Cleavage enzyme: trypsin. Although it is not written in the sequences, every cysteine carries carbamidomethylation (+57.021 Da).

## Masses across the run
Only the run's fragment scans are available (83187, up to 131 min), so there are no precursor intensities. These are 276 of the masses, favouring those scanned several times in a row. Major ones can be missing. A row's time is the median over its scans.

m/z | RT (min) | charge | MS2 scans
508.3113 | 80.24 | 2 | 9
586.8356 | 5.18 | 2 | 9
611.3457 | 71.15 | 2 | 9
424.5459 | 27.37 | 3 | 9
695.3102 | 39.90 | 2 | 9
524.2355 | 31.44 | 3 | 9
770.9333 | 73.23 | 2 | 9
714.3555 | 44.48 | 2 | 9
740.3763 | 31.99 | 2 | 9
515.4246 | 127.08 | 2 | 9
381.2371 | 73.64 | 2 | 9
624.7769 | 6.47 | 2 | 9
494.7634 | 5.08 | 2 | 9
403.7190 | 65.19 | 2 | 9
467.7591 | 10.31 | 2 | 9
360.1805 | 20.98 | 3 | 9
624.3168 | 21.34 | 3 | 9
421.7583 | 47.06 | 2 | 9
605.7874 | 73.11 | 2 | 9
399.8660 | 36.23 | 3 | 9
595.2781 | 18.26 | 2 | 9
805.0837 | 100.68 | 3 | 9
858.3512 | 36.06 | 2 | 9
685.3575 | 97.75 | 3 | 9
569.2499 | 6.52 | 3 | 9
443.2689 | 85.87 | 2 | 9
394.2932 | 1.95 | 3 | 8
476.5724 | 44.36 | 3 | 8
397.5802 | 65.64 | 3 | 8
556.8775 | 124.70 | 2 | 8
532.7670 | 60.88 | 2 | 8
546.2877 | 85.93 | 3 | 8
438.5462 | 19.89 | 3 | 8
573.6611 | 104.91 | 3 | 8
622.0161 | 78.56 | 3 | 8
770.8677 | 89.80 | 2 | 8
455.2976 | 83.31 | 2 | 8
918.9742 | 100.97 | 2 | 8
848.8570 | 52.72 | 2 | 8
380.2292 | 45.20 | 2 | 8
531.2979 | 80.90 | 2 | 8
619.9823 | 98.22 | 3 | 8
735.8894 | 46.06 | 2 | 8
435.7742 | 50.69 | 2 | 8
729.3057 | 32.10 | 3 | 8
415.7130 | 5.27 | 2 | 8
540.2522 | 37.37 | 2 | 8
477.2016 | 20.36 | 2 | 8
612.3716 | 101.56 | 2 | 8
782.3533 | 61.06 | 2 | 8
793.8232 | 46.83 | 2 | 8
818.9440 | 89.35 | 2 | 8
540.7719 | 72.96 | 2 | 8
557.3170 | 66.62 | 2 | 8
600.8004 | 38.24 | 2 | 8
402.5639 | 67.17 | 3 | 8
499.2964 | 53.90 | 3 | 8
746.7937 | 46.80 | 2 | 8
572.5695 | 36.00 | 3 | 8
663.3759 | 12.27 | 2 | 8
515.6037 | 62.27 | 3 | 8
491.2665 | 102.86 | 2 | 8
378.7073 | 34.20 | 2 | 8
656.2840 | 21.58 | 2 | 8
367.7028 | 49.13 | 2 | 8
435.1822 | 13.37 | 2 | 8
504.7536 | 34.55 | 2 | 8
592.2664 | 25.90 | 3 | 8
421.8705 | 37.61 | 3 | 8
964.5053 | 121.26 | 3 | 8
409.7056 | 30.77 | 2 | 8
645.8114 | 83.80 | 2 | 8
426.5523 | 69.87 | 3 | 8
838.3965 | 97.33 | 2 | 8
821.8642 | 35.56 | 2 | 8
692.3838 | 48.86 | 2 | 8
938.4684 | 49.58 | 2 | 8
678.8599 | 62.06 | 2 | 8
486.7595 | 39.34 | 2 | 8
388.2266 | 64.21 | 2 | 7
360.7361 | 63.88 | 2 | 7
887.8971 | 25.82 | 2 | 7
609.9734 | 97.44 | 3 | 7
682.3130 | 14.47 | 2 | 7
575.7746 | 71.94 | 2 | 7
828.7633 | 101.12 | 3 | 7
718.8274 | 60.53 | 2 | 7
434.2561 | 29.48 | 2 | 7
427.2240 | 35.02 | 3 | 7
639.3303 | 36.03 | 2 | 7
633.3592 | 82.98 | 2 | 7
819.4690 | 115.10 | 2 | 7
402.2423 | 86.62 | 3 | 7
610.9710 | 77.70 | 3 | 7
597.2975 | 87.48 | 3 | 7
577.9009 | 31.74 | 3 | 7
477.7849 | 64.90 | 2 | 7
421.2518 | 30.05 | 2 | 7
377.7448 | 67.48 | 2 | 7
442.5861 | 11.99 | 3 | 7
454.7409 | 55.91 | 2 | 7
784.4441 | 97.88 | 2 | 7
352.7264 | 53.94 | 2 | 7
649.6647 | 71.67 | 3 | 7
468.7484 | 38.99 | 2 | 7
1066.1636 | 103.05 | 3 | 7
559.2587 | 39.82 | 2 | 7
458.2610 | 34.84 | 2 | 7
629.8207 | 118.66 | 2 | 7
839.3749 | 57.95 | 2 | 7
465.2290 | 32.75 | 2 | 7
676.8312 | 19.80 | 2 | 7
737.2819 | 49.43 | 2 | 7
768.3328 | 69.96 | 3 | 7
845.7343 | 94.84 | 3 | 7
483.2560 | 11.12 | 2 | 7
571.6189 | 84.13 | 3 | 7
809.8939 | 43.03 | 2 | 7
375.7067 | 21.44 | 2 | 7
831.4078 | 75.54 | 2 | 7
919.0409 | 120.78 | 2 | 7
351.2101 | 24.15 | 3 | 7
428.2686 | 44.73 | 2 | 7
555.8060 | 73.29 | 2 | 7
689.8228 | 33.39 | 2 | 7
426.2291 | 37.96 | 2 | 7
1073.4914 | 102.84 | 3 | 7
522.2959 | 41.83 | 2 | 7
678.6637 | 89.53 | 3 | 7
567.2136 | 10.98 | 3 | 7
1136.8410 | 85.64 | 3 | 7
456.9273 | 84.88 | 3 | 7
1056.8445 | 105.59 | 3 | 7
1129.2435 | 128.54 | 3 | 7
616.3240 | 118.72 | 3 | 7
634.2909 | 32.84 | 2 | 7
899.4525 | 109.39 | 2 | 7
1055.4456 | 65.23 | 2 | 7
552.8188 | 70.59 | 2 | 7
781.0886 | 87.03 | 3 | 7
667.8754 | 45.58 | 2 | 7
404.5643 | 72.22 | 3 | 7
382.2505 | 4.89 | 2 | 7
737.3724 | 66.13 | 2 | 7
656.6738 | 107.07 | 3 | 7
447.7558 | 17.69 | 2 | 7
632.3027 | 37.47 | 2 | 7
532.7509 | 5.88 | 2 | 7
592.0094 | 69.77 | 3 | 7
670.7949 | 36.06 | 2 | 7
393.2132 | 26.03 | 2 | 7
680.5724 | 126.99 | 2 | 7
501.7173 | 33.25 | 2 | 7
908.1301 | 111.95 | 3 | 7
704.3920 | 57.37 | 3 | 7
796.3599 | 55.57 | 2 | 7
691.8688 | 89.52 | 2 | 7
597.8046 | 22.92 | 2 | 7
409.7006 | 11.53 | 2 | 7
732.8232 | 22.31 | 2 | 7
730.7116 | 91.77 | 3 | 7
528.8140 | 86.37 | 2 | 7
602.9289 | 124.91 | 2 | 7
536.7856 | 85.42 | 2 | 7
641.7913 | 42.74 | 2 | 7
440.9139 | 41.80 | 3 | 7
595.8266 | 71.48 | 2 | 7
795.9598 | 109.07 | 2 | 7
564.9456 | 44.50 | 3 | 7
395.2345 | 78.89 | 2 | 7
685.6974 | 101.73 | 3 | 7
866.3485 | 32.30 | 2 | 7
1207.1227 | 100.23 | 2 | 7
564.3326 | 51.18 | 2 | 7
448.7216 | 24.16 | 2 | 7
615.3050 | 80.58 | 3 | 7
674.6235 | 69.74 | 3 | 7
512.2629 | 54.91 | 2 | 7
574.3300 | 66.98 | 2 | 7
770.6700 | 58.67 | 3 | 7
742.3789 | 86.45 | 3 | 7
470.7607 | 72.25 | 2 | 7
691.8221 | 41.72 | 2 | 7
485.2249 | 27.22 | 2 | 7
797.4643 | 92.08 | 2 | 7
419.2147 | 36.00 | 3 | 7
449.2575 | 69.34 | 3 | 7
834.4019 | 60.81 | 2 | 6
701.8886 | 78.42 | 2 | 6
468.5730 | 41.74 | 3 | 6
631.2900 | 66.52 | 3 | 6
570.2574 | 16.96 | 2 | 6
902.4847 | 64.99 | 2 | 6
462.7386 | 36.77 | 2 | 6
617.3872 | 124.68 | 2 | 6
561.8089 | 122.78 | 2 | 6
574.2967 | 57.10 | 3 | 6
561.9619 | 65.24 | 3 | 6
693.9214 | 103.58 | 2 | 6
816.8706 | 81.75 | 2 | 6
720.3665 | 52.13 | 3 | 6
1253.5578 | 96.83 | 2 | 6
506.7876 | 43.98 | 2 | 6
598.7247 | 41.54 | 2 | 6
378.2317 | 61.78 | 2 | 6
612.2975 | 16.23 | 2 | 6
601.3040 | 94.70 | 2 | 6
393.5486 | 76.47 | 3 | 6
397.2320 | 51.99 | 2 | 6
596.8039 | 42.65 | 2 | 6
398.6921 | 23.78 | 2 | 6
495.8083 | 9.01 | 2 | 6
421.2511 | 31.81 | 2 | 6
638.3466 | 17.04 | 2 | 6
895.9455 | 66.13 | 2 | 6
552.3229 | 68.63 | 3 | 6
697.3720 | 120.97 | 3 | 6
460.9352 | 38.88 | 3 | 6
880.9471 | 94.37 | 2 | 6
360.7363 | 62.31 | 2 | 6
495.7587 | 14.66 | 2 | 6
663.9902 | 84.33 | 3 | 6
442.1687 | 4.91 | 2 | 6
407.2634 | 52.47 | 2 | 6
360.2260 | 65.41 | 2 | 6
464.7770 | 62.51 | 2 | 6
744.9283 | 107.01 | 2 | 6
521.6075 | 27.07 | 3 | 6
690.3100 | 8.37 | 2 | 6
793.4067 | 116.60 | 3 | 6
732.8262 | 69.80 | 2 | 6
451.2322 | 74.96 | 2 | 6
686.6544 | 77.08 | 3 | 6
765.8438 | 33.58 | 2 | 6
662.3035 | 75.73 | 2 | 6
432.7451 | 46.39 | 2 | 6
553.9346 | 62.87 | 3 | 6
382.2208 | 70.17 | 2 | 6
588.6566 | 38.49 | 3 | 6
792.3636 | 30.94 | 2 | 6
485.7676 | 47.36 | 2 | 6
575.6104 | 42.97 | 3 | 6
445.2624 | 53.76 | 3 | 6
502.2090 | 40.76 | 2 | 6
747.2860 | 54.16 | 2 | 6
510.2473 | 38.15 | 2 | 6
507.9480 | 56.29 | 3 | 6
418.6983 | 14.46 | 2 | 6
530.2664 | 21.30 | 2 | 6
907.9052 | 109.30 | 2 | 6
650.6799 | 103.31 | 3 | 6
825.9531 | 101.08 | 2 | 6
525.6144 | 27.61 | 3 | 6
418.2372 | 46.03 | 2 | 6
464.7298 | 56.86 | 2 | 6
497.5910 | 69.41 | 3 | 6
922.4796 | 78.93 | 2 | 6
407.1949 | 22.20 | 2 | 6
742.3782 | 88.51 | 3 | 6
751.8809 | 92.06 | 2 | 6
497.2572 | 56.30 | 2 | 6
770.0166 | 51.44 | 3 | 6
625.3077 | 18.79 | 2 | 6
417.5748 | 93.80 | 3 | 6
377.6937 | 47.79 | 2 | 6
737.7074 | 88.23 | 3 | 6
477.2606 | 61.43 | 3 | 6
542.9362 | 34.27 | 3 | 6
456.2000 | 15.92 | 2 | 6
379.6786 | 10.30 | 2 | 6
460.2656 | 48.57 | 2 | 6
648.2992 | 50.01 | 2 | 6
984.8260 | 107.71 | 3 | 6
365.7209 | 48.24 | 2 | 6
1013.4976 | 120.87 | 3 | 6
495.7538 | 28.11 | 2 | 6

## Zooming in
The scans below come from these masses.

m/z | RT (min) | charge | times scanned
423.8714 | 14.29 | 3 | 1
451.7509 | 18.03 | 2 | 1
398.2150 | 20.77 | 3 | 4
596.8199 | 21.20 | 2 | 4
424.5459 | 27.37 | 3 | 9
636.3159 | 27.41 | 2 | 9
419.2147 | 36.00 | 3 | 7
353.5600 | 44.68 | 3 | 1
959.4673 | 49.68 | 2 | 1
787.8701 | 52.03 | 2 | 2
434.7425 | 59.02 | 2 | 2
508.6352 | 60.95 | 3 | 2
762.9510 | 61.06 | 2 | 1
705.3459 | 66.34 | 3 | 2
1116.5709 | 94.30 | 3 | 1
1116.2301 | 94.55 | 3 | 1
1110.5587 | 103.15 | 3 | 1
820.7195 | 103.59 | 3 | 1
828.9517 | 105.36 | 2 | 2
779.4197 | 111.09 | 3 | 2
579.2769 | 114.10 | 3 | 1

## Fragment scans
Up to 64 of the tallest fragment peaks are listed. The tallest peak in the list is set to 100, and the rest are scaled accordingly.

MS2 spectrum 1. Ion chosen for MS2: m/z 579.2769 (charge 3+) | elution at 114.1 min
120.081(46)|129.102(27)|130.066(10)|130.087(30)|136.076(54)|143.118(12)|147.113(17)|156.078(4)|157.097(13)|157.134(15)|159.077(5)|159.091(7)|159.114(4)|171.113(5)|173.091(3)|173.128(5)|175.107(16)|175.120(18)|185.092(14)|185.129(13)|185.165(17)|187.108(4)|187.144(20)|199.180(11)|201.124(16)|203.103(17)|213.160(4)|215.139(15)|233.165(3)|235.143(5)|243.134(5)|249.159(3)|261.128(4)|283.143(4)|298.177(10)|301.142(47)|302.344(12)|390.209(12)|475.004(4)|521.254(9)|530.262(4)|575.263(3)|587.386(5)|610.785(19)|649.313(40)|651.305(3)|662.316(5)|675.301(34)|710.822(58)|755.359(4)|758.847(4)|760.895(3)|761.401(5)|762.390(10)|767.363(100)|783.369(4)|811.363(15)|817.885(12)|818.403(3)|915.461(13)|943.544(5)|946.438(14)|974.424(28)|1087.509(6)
Peaks accounted for: -
ID: not identified

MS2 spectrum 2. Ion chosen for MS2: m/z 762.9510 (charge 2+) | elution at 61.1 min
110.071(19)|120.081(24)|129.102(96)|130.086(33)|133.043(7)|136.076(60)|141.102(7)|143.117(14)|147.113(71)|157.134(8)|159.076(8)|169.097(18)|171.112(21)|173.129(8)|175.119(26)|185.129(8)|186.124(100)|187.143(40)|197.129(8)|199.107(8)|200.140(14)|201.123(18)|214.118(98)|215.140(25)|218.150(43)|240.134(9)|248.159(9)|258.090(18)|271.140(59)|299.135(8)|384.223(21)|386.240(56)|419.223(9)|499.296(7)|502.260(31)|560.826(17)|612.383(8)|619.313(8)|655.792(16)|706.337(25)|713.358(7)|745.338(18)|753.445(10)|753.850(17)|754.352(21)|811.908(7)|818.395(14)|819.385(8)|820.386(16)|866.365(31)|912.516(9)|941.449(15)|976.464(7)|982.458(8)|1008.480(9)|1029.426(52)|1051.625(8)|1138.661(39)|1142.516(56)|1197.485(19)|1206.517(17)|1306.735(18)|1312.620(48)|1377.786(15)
Peaks accounted for: 129.102 = y1-H2O; 130.086 = y1-NH3; 147.113 = y1; 159.076 = b2; 200.140 = y2-H2O; 201.123 = y2-NH3; 218.150 = y2; 240.134 = internal PAA; 386.240 = y4; 499.296 = b5; 560.826 = b12-H2O^2; 612.383 = b6; 753.445 = precursor-H2O^2; 912.516 = y10; 1051.625 = b11; 1138.661 = b12; 1306.735 = b14; 1377.786 = b15
ID: SAAIRIPLAGTSPAAK selected as M+1 (0.90)

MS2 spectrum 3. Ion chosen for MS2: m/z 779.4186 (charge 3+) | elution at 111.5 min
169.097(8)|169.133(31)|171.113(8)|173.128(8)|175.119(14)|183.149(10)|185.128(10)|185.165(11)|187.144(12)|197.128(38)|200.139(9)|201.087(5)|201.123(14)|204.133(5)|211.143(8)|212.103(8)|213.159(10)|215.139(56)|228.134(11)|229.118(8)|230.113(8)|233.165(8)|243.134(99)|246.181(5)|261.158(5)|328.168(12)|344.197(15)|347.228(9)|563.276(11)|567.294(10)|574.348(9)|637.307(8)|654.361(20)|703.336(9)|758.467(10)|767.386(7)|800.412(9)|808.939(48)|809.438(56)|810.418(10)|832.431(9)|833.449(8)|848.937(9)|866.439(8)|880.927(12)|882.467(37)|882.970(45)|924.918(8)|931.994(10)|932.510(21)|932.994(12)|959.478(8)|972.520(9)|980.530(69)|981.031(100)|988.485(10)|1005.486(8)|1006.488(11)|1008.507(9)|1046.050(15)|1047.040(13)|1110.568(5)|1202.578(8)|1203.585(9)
Peaks accounted for: 215.139 = a2; 243.134 = b2; 246.181 = y2; 328.168 = internal MPV; 344.197 = internal PVF; 347.228 = y3; 808.939 = y14^2; 809.438 = y14^2 M+1; 882.467 = y15^2; 882.970 = y15^2 M+1; 931.994 = y16^2; 980.530 = y17^2; 981.031 = y17^2 M+1; 1046.050 = y18^2; 1110.568 = y19^2
ID: LEMPVFPEDRFVDAIVQTVK selected as M+3 (0.99)

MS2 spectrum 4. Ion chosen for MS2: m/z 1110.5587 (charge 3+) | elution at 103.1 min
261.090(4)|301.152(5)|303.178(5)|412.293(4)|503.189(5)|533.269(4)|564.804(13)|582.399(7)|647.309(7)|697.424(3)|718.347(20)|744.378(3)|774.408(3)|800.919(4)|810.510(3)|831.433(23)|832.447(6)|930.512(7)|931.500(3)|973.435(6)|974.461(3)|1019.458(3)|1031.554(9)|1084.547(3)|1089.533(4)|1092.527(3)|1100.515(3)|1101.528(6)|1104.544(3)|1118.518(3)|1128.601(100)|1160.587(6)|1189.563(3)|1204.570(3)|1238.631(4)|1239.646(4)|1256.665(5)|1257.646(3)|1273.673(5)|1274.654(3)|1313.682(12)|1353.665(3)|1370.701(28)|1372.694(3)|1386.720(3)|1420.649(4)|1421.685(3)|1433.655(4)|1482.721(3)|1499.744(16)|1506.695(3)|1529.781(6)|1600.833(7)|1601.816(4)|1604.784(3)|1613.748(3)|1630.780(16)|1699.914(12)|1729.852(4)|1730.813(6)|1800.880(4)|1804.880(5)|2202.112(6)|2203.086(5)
Peaks accounted for: 261.090 = internal ME; 303.178 = y3; 412.293 = b4; 533.269 = y5; 564.804 = y11^2; 582.399 = b6; 647.309 = y6; 697.424 = b7; 718.347 = y7; 800.919 = b16^2; 810.510 = b8; 831.433 = y8; 930.512 = y9; 1031.554 = y10; 1092.527 = b22-H2O^2; 1101.528 = b22^2; 1104.544 = precursor-H2O^3; 1128.601 = y11; 1238.631 = y12-H2O; 1239.646 = y12-NH3; 1256.665 = y12; 1313.682 = y13; 1353.665 = y14-NH3; 1370.701 = y14; 1482.721 = y15-NH3; 1499.744 = y15; 1529.781 = b15; 1600.833 = b16; 1613.748 = y16-NH3; 1630.780 = y16; 1699.914 = b17; 1729.852 = y17; 1800.880 = y18; 2202.112 = b22
ID: GKIIGIDLGTTNSCVAVMEGGQPTVIANTEGAR (0.90)

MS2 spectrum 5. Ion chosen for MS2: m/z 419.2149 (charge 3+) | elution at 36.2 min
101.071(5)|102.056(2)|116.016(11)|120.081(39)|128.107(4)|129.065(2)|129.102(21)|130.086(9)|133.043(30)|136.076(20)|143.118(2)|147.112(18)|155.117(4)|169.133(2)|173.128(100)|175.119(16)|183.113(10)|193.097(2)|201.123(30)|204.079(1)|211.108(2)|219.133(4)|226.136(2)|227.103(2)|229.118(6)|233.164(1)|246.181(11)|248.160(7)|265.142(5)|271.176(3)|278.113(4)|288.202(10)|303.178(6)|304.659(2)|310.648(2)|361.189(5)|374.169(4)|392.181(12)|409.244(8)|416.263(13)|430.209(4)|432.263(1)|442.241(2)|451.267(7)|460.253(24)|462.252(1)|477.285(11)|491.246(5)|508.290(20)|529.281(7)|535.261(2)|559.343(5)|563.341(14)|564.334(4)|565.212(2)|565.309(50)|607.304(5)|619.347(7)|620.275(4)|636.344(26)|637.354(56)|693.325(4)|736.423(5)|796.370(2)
Peaks accounted for: 133.043 = Imm-C(cam); 136.076 = Imm-Y; 175.119 = y1; 226.136 = y3^2; 271.176 = y2-NH3; 278.113 = internal GGY; 288.202 = y2; 310.648 = b5^2; 361.189 = b3; 432.263 = a4; 442.241 = b4-H2O; 451.267 = y3; 460.253 = b4; 508.290 = y4; 565.309 = y5; 636.344 = y6; 796.370 = y7
ID: KTMVCAGGYIR (0.99)

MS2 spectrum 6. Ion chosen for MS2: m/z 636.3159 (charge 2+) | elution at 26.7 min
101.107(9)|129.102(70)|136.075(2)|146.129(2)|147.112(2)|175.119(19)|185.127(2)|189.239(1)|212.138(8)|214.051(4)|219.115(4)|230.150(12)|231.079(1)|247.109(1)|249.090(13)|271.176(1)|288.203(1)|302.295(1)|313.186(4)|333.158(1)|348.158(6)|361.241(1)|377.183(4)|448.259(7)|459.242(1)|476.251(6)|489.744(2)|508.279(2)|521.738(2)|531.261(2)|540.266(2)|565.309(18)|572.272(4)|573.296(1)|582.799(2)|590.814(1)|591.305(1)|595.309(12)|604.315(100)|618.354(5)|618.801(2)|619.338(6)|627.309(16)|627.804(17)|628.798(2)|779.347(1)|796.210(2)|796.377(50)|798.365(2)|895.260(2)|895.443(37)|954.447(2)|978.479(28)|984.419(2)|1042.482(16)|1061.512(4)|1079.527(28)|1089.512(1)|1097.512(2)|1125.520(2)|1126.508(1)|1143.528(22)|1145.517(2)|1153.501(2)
Against scan 5, the neutral mass is about 15.99 Da heavier. Shared peaks include that scan's y1, y2, y5 and y7. Shifted by that mass: that scan's b3 to 377.183, b4 to 476.251.
Peaks accounted for: 101.107 = a1; 136.075 = Imm-Y; 175.119 = y1; 212.138 = b2-H2O; 219.115 = internal M(+15.99)V-CO; 230.150 = b2; 231.079 = internal TM(+15.99)-H2O; 247.109 = internal M(+15.99)V; 249.090 = internal TM(+15.99); 271.176 = y2-NH3; 288.203 = y2; 313.186 = b3-CH4SO; 348.158 = internal TM(+15.99)V; 377.183 = b3; 448.259 = a4; 476.251 = b4; 489.744 = y9-CH4SO^2; 521.738 = y9^2; 540.266 = y10-CH4SO^2; 565.309 = y5; 572.272 = y10^2; 604.315 = precursor-CH4SO^2; 627.309 = precursor-H2O^2; 627.804 = precursor-NH3^2; 779.347 = y7-NH3; 796.377 = y7; 895.443 = y8; 978.479 = y9-CH4SO; 984.419 = b9; 1042.482 = y9; 1079.527 = y10-CH4SO; 1097.512 = b10; 1125.520 = y10-H2O; 1126.508 = y10-NH3; 1143.528 = y10
ID: KTM(+15.99)VCAGGYIR (0.99)

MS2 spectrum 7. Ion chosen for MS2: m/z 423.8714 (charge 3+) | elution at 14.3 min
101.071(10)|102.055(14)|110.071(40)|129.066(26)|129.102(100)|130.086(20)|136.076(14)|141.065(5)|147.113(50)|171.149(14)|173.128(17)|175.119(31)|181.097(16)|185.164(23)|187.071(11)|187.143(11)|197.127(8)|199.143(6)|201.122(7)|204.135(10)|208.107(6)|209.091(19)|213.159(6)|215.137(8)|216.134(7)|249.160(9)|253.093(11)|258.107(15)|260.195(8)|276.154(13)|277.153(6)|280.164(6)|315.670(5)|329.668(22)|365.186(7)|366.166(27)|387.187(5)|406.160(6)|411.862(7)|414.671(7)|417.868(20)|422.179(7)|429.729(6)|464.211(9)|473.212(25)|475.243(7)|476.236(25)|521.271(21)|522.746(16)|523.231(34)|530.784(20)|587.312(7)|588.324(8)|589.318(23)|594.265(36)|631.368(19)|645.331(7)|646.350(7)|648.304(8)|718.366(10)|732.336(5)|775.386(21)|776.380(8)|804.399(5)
Peaks accounted for: 101.071 = a1; 110.071 = Imm-H; 175.119 = y1; 208.107 = b2-H2O; 209.091 = b2-NH3; 329.668 = b6-H2O^2; 365.186 = b7-H2O^2; 366.166 = y6^2; 414.671 = y7-H2O^2; 417.868 = precursor-H2O^3; 422.179 = y3; 464.211 = y8-H2O^2; 473.212 = y8^2; 521.271 = b5-H2O; 522.746 = y9^2; 523.231 = y4; 594.265 = y5
ID: QPVVDHATCSR (0.99)

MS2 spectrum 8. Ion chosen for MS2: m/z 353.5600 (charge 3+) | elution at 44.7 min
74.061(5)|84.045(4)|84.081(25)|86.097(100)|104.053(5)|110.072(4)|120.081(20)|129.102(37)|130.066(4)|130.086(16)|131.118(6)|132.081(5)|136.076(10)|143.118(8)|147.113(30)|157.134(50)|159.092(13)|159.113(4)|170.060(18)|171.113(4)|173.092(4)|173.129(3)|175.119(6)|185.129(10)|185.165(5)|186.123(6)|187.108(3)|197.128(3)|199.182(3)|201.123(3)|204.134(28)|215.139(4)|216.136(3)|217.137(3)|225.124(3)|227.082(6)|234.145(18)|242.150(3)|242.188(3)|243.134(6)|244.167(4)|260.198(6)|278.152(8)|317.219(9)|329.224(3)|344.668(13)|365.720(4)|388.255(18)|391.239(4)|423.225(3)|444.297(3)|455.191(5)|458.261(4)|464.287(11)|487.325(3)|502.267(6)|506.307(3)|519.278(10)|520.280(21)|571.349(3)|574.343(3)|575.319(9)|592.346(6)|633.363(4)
Peaks accounted for: 74.061 = y1^2; 84.081 = Imm-K-NH3; 86.097 = Imm-L/I; 129.102 = y1-H2O; 130.086 = y1-NH3; 147.113 = y1; 159.113 = y3^2; 186.123 = y2-H2O; 187.108 = y2-NH3; 197.128 = b2-H2O; 204.134 = y2; 215.139 = b2; 244.167 = y5^2; 317.219 = y3; 365.720 = y7^2; 487.325 = y5; 571.349 = b5
ID: TLIKDIGIGK selected as M+1 (0.99)

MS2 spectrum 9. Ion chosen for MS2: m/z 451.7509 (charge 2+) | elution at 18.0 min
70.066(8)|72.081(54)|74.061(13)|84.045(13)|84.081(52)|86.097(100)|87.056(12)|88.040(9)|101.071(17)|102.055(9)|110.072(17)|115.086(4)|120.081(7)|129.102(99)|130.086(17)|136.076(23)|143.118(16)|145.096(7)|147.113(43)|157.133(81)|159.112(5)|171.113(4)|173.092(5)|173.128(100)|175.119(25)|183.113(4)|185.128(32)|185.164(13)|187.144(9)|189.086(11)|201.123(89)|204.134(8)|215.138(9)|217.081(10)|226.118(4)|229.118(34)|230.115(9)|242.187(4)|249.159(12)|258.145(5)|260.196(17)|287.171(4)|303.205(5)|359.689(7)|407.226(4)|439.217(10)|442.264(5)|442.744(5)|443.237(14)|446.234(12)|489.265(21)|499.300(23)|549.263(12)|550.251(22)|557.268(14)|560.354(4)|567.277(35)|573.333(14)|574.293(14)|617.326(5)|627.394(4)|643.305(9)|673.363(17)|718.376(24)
Peaks accounted for: 72.081 = Imm-V; 74.061 = Imm-T; 84.045 = Imm-E-H2O; 84.081 = Imm-K-NH3; 86.097 = Imm-L/I; 101.071 = Imm-Q; 102.055 = Imm-E; 129.102 = y1-H2O; 130.086 = y1-NH3; 147.113 = y1; 157.133 = a2; 185.128 = b2; 303.205 = y3; 359.689 = y7^2; 407.226 = y8-H2O^2; 442.744 = precursor-H2O^2; 443.237 = precursor-NH3^2; 489.265 = y5; 617.326 = y6; 718.376 = y7
ID: ALTQGEGVK (0.70)

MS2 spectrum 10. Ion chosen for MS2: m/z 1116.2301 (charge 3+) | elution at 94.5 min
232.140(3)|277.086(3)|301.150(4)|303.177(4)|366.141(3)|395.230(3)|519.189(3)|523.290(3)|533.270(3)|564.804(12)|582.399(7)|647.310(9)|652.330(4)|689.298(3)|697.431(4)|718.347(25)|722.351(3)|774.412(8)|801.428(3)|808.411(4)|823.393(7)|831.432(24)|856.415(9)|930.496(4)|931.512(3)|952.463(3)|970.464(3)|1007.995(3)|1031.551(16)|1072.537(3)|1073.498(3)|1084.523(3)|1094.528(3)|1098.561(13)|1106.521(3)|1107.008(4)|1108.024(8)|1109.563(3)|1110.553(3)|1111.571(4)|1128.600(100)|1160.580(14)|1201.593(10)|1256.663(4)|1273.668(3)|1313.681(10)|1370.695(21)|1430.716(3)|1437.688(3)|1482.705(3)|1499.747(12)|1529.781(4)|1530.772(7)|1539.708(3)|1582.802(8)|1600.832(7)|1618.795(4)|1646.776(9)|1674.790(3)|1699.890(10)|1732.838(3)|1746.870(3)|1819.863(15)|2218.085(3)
Peaks accounted for: 277.086 = internal M(+15.99)E; 303.177 = y3; 533.270 = y5; 564.804 = y11^2; 582.399 = b6; 647.310 = y6; 697.431 = b7; 718.347 = y7; 831.432 = y8; 930.496 = y9; 1007.995 = b20-H2O^2; 1031.551 = y10; 1073.498 = y21-NH3^2; 1109.563 = b22^2; 1111.571 = y11-NH3; 1128.600 = y11; 1256.663 = y12; 1313.681 = y13; 1370.695 = y14; 1430.716 = b14; 1482.705 = y15-NH3; 1499.747 = y15; 1529.781 = b15; 1530.772 = b15 M+1; 1582.802 = b16-H2O; 1600.832 = b16; 1646.776 = y16; 1699.890 = b17; 2218.085 = b22
ID: GKIIGIDLGTTNSCVAVM(+15.99)EGGQPTVIANTEGAR selected as M+1 (0.99)

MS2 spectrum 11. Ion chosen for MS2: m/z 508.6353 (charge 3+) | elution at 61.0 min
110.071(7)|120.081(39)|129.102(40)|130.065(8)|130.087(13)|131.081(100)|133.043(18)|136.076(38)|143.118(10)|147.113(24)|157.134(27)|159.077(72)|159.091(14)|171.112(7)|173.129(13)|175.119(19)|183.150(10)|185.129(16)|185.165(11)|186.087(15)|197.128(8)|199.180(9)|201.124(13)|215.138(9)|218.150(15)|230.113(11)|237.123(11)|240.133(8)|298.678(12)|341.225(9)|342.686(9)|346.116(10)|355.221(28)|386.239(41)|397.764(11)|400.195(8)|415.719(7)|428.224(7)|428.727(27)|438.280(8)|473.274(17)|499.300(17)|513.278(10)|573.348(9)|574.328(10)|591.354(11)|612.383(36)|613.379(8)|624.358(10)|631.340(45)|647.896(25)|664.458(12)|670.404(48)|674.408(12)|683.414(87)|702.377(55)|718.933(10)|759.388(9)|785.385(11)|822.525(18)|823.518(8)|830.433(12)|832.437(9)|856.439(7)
Peaks accounted for: 129.102 = y1-H2O; 130.087 = y1-NH3; 131.081 = a2; 147.113 = y1; 157.134 = internal AI-CO; 159.077 = b2; 185.129 = internal AI; 201.124 = y2-NH3; 218.150 = y2; 230.113 = b3; 240.133 = internal PAA; 342.686 = y8-H2O^2; 355.221 = b7^2; 386.239 = y4; 438.280 = b9-H2O^2; 473.274 = y5; 499.300 = b5; 591.354 = y12^2; 612.383 = b6; 631.340 = y7; 647.896 = y13^2; 674.408 = y14-H2O^2; 683.414 = y14^2; 702.377 = y8; 718.933 = y15^2; 822.525 = b8
ID: SAAIRIPLAGTSPAAK (0.99)

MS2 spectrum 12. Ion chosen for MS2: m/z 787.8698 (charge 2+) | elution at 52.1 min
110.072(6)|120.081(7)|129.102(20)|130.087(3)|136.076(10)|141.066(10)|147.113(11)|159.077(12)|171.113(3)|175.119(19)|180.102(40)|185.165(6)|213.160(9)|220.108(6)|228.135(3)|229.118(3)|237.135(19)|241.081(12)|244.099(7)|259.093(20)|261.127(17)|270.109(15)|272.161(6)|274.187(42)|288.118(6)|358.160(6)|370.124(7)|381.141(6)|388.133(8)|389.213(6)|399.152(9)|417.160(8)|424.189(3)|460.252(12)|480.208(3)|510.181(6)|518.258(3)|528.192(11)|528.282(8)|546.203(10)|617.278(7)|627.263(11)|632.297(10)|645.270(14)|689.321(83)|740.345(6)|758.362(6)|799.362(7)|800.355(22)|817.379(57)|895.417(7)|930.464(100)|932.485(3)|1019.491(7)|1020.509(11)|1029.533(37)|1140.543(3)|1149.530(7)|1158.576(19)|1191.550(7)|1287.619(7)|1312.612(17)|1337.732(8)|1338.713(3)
Peaks accounted for: 141.066 = b2-H2O; 159.077 = b2; 175.119 = y1; 185.165 = internal VL-CO; 213.160 = internal VL; 229.118 = internal EV; 241.081 = internal EE-H2O; 259.093 = internal EE; 270.109 = b3-H2O; 274.187 = y2; 288.118 = b3; 358.160 = internal EEV; 370.124 = internal EEE-H2O; 388.133 = internal EEE; 389.213 = y3; 399.152 = b4-H2O; 417.160 = b4; 518.258 = y4; 528.192 = b5-H2O; 546.203 = b5; 617.278 = a6; 627.263 = b6-H2O; 632.297 = y5; 645.270 = b6; 689.321 = y6; 740.345 = b7-H2O; 758.362 = b7; 799.362 = y7-H2O; 800.355 = y7-NH3; 817.379 = y7; 930.464 = y8; 1029.533 = y9; 1158.576 = y10; 1287.619 = y11
ID: GTEEEVLQGNEDVR (0.99)

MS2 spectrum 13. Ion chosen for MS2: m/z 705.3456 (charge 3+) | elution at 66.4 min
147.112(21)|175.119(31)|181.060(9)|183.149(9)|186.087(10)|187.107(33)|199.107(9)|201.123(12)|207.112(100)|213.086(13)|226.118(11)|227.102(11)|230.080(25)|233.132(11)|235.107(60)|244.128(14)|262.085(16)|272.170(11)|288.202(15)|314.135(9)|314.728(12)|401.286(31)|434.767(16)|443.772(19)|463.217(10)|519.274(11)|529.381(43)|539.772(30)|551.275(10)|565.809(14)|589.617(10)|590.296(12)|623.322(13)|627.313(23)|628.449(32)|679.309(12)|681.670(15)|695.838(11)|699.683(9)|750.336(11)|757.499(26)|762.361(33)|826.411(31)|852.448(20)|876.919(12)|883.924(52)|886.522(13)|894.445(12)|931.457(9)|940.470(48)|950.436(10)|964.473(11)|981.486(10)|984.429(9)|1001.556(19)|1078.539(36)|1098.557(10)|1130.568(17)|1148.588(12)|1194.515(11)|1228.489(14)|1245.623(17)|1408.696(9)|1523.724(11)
Peaks accounted for: 175.119 = y1; 207.112 = a2; 235.107 = b2; 244.128 = internal DK; 288.202 = y2; 314.728 = y5^2; 401.286 = y3; 434.767 = y7-H2O^2; 443.772 = y7^2; 463.217 = b4; 529.381 = y4; 565.809 = y9^2; 589.617 = y14^3; 623.322 = y10^2; 627.313 = y15^3; 628.449 = y5; 681.670 = y16^3; 695.838 = y11-H2O^2; 757.499 = y6; 762.361 = y12^2; 826.411 = y13^2; 883.924 = y14^2; 886.522 = y7; 931.457 = y15-H2O^2; 940.470 = y15^2; 984.429 = b8; 1001.556 = y8; 1228.489 = b10; 1245.623 = y10; 1408.696 = y11; 1523.724 = y12
ID: AYLDKDYDEDEEVKIIR (0.99)

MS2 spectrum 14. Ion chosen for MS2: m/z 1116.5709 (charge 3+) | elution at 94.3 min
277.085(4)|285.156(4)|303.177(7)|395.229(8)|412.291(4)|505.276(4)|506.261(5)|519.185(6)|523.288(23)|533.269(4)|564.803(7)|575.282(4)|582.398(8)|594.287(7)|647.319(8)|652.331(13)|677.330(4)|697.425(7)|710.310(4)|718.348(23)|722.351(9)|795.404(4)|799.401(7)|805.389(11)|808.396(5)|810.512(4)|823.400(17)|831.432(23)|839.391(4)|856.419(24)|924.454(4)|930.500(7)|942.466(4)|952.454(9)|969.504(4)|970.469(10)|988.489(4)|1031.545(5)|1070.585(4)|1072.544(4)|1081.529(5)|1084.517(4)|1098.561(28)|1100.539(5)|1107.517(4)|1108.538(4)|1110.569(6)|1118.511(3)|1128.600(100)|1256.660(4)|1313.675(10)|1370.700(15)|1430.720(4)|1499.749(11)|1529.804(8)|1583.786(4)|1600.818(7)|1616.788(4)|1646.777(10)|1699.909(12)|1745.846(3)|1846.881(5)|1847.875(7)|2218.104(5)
Peaks accounted for: 277.085 = internal M(+15.99)E; 303.177 = y3; 412.291 = b4; 533.269 = y5; 564.803 = y11^2; 582.398 = b6; 647.319 = y6; 697.425 = b7; 718.348 = y7; 810.512 = b8; 831.432 = y8; 930.500 = y9; 988.489 = b19^2; 1031.545 = y10; 1100.539 = b22-H2O^2; 1128.600 = y11; 1256.660 = y12; 1313.675 = y13; 1370.700 = y14; 1430.720 = b14; 1499.749 = y15; 1529.804 = b15; 1600.818 = b16; 1646.777 = y16; 1699.909 = b17; 1745.846 = y17; 2218.104 = b22
ID: GKIIGIDLGTTNSCVAVM(+15.99)EGGQPTVIANTEGAR selected as M+2 (0.99)

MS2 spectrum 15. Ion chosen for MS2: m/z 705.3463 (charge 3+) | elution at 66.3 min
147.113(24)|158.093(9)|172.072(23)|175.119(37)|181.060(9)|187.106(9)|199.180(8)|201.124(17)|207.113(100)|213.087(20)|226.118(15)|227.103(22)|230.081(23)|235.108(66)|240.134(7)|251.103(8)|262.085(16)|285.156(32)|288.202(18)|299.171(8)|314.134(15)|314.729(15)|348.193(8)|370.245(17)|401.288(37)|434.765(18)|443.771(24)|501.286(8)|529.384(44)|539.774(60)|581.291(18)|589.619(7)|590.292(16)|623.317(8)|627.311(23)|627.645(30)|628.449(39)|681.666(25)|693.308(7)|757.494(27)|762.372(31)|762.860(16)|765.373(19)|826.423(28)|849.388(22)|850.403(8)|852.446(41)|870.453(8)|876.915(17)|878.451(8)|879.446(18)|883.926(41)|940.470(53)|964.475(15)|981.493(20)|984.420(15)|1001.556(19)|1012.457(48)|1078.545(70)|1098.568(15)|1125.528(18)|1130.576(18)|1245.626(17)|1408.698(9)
Same precursor as scan 13 and at about the same time. Recurring here: that scan's y11, y12^2, y13^2, y14^2, y14^3, y15^2, y15^3 and y16^3.
Peaks accounted for: 158.093 = y1-NH3; 175.119 = y1; 207.113 = a2; 235.108 = b2; 288.202 = y2; 314.729 = y5^2; 348.193 = b3; 370.245 = y6-H2O^2; 401.288 = y3; 434.765 = y7-H2O^2; 443.771 = y7^2; 501.286 = y8^2; 529.384 = y4; 589.619 = y14^3; 623.317 = y10^2; 627.311 = y15^3; 627.645 = y15^3 M+1; 628.449 = y5; 681.666 = y16^3; 757.494 = y6; 762.372 = y12^2; 826.423 = y13^2; 883.926 = y14^2; 940.470 = y15^2; 984.420 = b8; 1001.556 = y8; 1245.626 = y10; 1408.698 = y11
ID: AYLDKDYDEDEEVKIIR (0.99)

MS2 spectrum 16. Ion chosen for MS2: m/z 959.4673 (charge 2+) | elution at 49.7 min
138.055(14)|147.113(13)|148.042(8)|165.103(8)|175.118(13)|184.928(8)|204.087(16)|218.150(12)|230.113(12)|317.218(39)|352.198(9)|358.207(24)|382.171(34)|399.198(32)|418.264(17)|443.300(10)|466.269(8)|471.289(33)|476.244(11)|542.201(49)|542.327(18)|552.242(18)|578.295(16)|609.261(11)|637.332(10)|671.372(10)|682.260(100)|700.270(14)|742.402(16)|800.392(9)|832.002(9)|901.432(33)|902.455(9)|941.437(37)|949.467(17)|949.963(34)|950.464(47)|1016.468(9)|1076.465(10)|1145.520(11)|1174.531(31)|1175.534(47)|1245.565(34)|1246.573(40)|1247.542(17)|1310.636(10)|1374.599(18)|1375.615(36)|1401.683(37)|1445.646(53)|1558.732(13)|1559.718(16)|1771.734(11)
Peaks accounted for: 147.113 = y1; 218.150 = y2; 230.113 = internal SAA; 358.207 = b4; 466.269 = y4; 471.289 = b5; 542.327 = b6; 637.332 = y6; 671.372 = b7; 742.402 = b8; 800.392 = y7; 901.432 = y8; 949.467 = precursor-H2O^2; 949.963 = precursor-NH3^2; 950.464 = precursor-NH3^2 M+1; 1016.468 = y9; 1174.531 = y11; 1175.534 = y11 M+1; 1245.565 = y12; 1246.573 = y12 M+1; 1374.599 = y13; 1445.646 = y14; 1558.732 = y15
ID: KSAAIAEAGTDTYGNTFAK selected as M+2 (0.90)

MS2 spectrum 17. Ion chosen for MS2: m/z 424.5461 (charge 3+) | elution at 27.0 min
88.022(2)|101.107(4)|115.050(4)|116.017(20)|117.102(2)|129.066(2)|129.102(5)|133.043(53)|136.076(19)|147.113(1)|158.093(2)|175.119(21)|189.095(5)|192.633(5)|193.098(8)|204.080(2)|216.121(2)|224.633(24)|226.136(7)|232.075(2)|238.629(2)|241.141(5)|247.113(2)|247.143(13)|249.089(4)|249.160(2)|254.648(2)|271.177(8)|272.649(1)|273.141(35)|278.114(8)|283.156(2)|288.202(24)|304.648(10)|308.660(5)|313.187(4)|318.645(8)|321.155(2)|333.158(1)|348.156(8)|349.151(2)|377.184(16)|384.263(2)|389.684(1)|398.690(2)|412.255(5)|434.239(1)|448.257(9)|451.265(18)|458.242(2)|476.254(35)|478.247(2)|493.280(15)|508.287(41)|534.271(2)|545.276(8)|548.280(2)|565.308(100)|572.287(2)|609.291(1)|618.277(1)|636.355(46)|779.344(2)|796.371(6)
The same neutral mass as scan 6, at another charge and at about the same time. Shared peaks include scan 6's b3, b4, y1, y2, y5 and y7.
Peaks accounted for: 101.107 = a1; 115.050 = internal GG; 129.066 = internal AG; 133.043 = Imm-C(cam); 136.076 = Imm-Y; 158.093 = y1-NH3; 175.119 = y1; 189.095 = b3^2; 204.080 = internal CA-CO; 226.136 = y3^2; 232.075 = internal CA; 238.629 = b4^2; 247.113 = internal M(+15.99)V; 249.089 = internal TM(+15.99); 254.648 = y4^2; 271.177 = y2-NH3; 278.114 = internal GGY; 283.156 = y5^2; 288.202 = y2; 313.187 = b3-CH4SO; 318.645 = b5^2; 348.156 = internal TM(+15.99)V; 349.151 = internal AGGY; 377.184 = b3; 398.690 = y7^2; 412.255 = b4-CH4SO; 434.239 = y3-NH3; 448.257 = a4; 451.265 = y3; 458.242 = b4-H2O; 476.254 = b4; 508.287 = y4; 548.280 = y5-NH3; 565.308 = y5; 572.287 = b5-CH4SO; 618.277 = b5-H2O; 779.344 = y7-NH3; 796.371 = y7
ID: KTM(+15.99)VCAGGYIR (0.99)

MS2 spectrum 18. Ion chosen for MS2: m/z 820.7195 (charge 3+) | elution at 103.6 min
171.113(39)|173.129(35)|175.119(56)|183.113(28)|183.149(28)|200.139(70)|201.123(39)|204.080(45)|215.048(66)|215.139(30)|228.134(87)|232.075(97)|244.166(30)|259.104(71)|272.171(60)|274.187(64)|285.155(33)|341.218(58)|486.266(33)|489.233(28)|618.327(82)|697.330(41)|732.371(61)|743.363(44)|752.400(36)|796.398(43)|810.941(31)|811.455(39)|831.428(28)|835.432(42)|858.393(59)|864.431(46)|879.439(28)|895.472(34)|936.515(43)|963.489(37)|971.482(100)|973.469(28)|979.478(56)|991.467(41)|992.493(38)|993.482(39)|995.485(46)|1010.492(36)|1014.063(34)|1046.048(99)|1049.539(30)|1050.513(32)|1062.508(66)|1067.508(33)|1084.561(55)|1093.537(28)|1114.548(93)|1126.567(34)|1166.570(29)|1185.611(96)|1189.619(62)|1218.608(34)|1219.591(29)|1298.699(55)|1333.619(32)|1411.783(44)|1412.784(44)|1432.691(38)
Peaks accounted for: 204.080 = a2; 228.134 = internal GVA; 232.075 = b2; 618.327 = y5; 697.330 = internal PFDSIH; 732.371 = y6; 743.363 = y20^3; 831.428 = y7; 973.469 = y8-H2O; 991.467 = y8; 992.493 = y18^2; 1062.508 = y9; 1114.548 = y20^2; 1218.608 = y11; 1333.619 = y12; 1432.691 = y13
ID: ACPFDSIHVVDGVACVNPLTCK selected as M+1 (0.90)

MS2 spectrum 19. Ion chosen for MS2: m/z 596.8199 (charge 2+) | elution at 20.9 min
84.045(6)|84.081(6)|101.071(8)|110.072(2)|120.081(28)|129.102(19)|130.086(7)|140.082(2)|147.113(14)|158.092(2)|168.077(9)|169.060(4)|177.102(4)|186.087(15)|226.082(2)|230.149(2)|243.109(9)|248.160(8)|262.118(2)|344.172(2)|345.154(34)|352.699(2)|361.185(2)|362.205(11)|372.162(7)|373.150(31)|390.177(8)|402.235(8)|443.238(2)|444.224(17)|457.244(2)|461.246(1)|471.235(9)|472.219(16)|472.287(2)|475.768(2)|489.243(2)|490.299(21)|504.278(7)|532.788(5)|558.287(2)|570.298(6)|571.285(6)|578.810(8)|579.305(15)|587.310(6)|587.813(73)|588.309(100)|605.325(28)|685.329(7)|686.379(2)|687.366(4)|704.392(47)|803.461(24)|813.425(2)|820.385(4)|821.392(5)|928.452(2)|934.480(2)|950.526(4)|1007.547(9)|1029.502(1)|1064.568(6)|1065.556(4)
Peaks accounted for: 84.045 = Imm-Q-NH3; 84.081 = Imm-K-NH3; 101.071 = a1; 120.081 = Imm-F; 129.102 = y1-H2O; 130.086 = y1-NH3; 147.113 = y1; 158.092 = a2; 168.077 = b2-H2O; 169.060 = b2-NH3; 186.087 = b2; 226.082 = b3-NH3; 230.149 = y2-H2O; 243.109 = b3; 248.160 = y2; 262.118 = internal GGF; 352.699 = y6^2; 361.185 = internal GGFV; 362.205 = y3; 372.162 = b4-H2O; 373.150 = b4-NH3; 390.177 = b4; 402.235 = y7^2; 471.235 = b5-H2O; 472.219 = b5-NH3; 472.287 = y4-H2O; 475.768 = y8^2; 489.243 = b5; 490.299 = y4; 504.278 = y9^2; 532.788 = y10^2; 570.298 = b6-H2O; 571.285 = b6-NH3; 587.310 = y5-H2O; 587.813 = precursor-H2O^2; 588.309 = b6; 605.325 = y5; 685.329 = b7-H2O; 686.379 = y6-H2O; 687.366 = y6-NH3; 704.392 = y6; 803.461 = y7; 813.425 = b8-H2O; 928.452 = b9-NH3; 950.526 = y8; 1007.547 = y9; 1029.502 = b10-NH3; 1064.568 = y10
ID: QGGFVVDKNTK (0.99)

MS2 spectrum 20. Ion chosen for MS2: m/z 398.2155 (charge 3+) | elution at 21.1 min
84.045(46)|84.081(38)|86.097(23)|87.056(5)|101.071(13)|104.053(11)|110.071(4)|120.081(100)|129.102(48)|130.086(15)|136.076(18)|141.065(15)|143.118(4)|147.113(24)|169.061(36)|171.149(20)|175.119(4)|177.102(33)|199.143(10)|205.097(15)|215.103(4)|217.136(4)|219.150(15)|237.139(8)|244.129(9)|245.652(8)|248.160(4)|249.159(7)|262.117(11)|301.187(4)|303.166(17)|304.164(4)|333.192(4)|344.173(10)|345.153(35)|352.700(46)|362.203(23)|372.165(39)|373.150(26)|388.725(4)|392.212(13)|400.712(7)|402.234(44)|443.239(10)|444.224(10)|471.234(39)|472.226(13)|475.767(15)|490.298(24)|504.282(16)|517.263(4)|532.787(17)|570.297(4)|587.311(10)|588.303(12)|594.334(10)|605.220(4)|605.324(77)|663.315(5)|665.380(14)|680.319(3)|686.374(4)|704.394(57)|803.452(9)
Same neutral mass as scan 19, in a different charge state and at about the same time. The peaks in common include scan 19's y4, y5, y6, y6^2, y7^2, y8^2, y9^2 and y10^2.
Peaks accounted for: 84.045 = Imm-Q-NH3; 84.081 = Imm-K-NH3; 87.056 = Imm-N; 101.071 = a1; 120.081 = Imm-F; 129.102 = y1-H2O; 130.086 = y1-NH3; 147.113 = y1; 169.061 = b2-NH3; 171.149 = internal VV-CO; 177.102 = internal GF-CO; 199.143 = internal VV; 205.097 = internal GF; 215.103 = internal VD; 237.139 = y4-NH3^2; 244.129 = internal DK; 245.652 = y4^2; 248.160 = y2; 262.117 = internal GGF; 303.166 = y5^2; 304.164 = internal GFV; 352.700 = y6^2; 362.203 = y3; 372.165 = b4-H2O; 373.150 = b4-NH3; 392.212 = precursor-H2O^3; 402.234 = y7^2; 471.234 = b5-H2O; 475.767 = y8^2; 490.298 = y4; 504.282 = y9^2; 532.787 = y10^2; 570.297 = b6-H2O; 587.311 = y5-H2O; 605.324 = y5; 704.394 = y6
ID: QGGFVVDKNTK (0.99)

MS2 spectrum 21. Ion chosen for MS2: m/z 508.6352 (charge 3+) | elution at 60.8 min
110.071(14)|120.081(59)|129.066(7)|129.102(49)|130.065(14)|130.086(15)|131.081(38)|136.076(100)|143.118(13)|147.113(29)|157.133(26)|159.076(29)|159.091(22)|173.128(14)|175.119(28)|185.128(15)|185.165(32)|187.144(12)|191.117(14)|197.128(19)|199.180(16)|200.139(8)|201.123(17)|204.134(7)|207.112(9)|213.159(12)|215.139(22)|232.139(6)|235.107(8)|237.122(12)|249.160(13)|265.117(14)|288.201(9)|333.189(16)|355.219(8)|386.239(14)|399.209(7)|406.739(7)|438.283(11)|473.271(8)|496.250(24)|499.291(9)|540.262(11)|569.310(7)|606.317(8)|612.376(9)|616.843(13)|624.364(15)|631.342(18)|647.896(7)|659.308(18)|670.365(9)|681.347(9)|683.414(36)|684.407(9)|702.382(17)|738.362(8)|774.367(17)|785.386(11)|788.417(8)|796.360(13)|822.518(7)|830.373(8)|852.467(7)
The same precursor as scan 11 and at about the same time. Shared peaks include scan 11's b8, y1, y4, y5, y7, y8, y13^2 and y14^2.
Peaks accounted for: 129.102 = y1-H2O; 130.086 = y1-NH3; 131.081 = a2; 147.113 = y1; 159.076 = b2; 200.139 = y2-H2O; 201.123 = y2-NH3; 355.219 = b7^2; 386.239 = y4; 438.283 = b9-H2O^2; 473.271 = y5; 499.291 = b5; 612.376 = b6; 631.342 = y7; 647.896 = y13^2; 683.414 = y14^2; 702.382 = y8; 822.518 = b8
ID: SAAIRIPLAGTSPAAK (0.99)

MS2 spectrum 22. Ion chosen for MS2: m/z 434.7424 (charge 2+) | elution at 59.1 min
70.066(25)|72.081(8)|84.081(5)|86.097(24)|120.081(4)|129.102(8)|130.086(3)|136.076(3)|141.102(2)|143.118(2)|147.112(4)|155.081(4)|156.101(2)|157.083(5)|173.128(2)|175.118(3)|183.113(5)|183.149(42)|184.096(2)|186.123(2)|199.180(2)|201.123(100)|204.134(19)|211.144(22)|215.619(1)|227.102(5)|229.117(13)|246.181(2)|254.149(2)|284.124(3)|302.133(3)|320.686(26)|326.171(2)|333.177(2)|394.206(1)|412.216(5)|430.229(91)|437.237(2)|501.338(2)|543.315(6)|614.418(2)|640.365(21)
Peaks accounted for: 70.066 = Imm-P; 84.081 = Imm-K-NH3; 86.097 = Imm-L/I; 129.102 = y1-H2O; 130.086 = y1-NH3; 147.112 = y1; 183.149 = internal LP-CO; 186.123 = y2-H2O; 201.123 = a2; 204.134 = y2; 211.144 = internal LP; 215.619 = y4^2; 227.102 = internal PE; 229.117 = b2; 284.124 = internal PEG; 320.686 = y6^2; 326.171 = b3; 333.177 = y3; 412.216 = y4-H2O; 430.229 = y4; 437.237 = internal PIPE; 543.315 = y5; 640.365 = y6
ID: DLPIPEGK (0.99)

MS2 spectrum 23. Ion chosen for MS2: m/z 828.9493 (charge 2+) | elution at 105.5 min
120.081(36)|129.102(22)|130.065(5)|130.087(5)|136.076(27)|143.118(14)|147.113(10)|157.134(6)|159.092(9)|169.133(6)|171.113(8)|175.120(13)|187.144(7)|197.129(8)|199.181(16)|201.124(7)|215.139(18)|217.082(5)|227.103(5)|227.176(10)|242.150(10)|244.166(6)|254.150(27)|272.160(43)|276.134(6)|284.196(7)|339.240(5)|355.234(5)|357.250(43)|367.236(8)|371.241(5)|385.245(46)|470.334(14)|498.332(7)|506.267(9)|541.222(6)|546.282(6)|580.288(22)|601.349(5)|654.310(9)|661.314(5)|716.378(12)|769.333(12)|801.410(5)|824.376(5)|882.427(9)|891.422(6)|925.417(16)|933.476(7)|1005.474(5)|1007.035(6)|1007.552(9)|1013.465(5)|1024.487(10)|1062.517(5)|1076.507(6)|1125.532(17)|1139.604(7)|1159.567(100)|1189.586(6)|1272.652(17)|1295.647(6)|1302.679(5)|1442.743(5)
Peaks accounted for: 129.102 = y1-H2O; 130.087 = y1-NH3; 143.118 = internal GI-CO; 147.113 = y1; 171.113 = internal GI; 187.144 = a2; 197.129 = b2-H2O; 199.181 = internal II-CO; 215.139 = b2; 227.103 = internal PE; 227.176 = internal II; 244.166 = a3; 254.150 = b3-H2O; 272.160 = b3; 284.196 = internal GII; 357.250 = a4; 367.236 = b4-H2O; 385.245 = b4; 470.334 = a5; 498.332 = b5; 506.267 = y4; 541.222 = internal PEDQA; 580.288 = y10^2; 654.310 = internal PEDQAI; 801.410 = y7-NH3; 933.476 = y8; 1062.517 = y9; 1159.567 = y10; 1272.652 = y11; 1442.743 = y13
ID: LTGIIPEDQAIDLMK (0.99)
Apparently also in the isolation window: AIGIIIANPEFEDVR/2 at m/z 828.95, with 175.120 = y1; 242.150 = b3; 355.234 = b4; 891.422 = y7; 1076.507 = y9; 1189.586 = y10; 1302.679 = y11

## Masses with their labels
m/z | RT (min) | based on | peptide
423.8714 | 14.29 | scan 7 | QPVVDHATCSR
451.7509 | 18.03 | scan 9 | ALTQGEGVK (uncertain)
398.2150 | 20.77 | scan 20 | QGGFVVDKNTK
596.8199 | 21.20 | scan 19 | QGGFVVDKNTK
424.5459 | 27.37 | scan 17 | KTM(+15.99)VCAGGYIR
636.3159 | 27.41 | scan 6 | KTM(+15.99)VCAGGYIR
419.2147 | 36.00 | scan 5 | KTMVCAGGYIR
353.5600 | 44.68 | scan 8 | TLIKDIGIGK selected as M+1
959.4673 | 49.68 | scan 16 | KSAAIAEAGTDTYGNTFAK selected as M+2
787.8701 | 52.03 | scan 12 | GTEEEVLQGNEDVR
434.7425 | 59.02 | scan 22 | DLPIPEGK
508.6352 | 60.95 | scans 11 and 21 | SAAIRIPLAGTSPAAK
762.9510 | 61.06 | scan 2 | SAAIRIPLAGTSPAAK selected as M+1
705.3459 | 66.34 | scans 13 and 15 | AYLDKDYDEDEEVKIIR
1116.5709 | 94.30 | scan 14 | GKIIGIDLGTTNSCVAVM(+15.99)EGGQPTVIANTEGAR selected as M+2
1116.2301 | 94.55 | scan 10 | GKIIGIDLGTTNSCVAVM(+15.99)EGGQPTVIANTEGAR selected as M+1
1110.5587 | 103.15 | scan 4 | GKIIGIDLGTTNSCVAVMEGGQPTVIANTEGAR
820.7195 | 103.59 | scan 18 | ACPFDSIHVVDGVACVNPLTCK selected as M+1
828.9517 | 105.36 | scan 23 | LTGIIPEDQAIDLMK
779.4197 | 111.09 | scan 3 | LEMPVFPEDRFVDAIVQTVK selected as M+3
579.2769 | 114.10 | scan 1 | unknown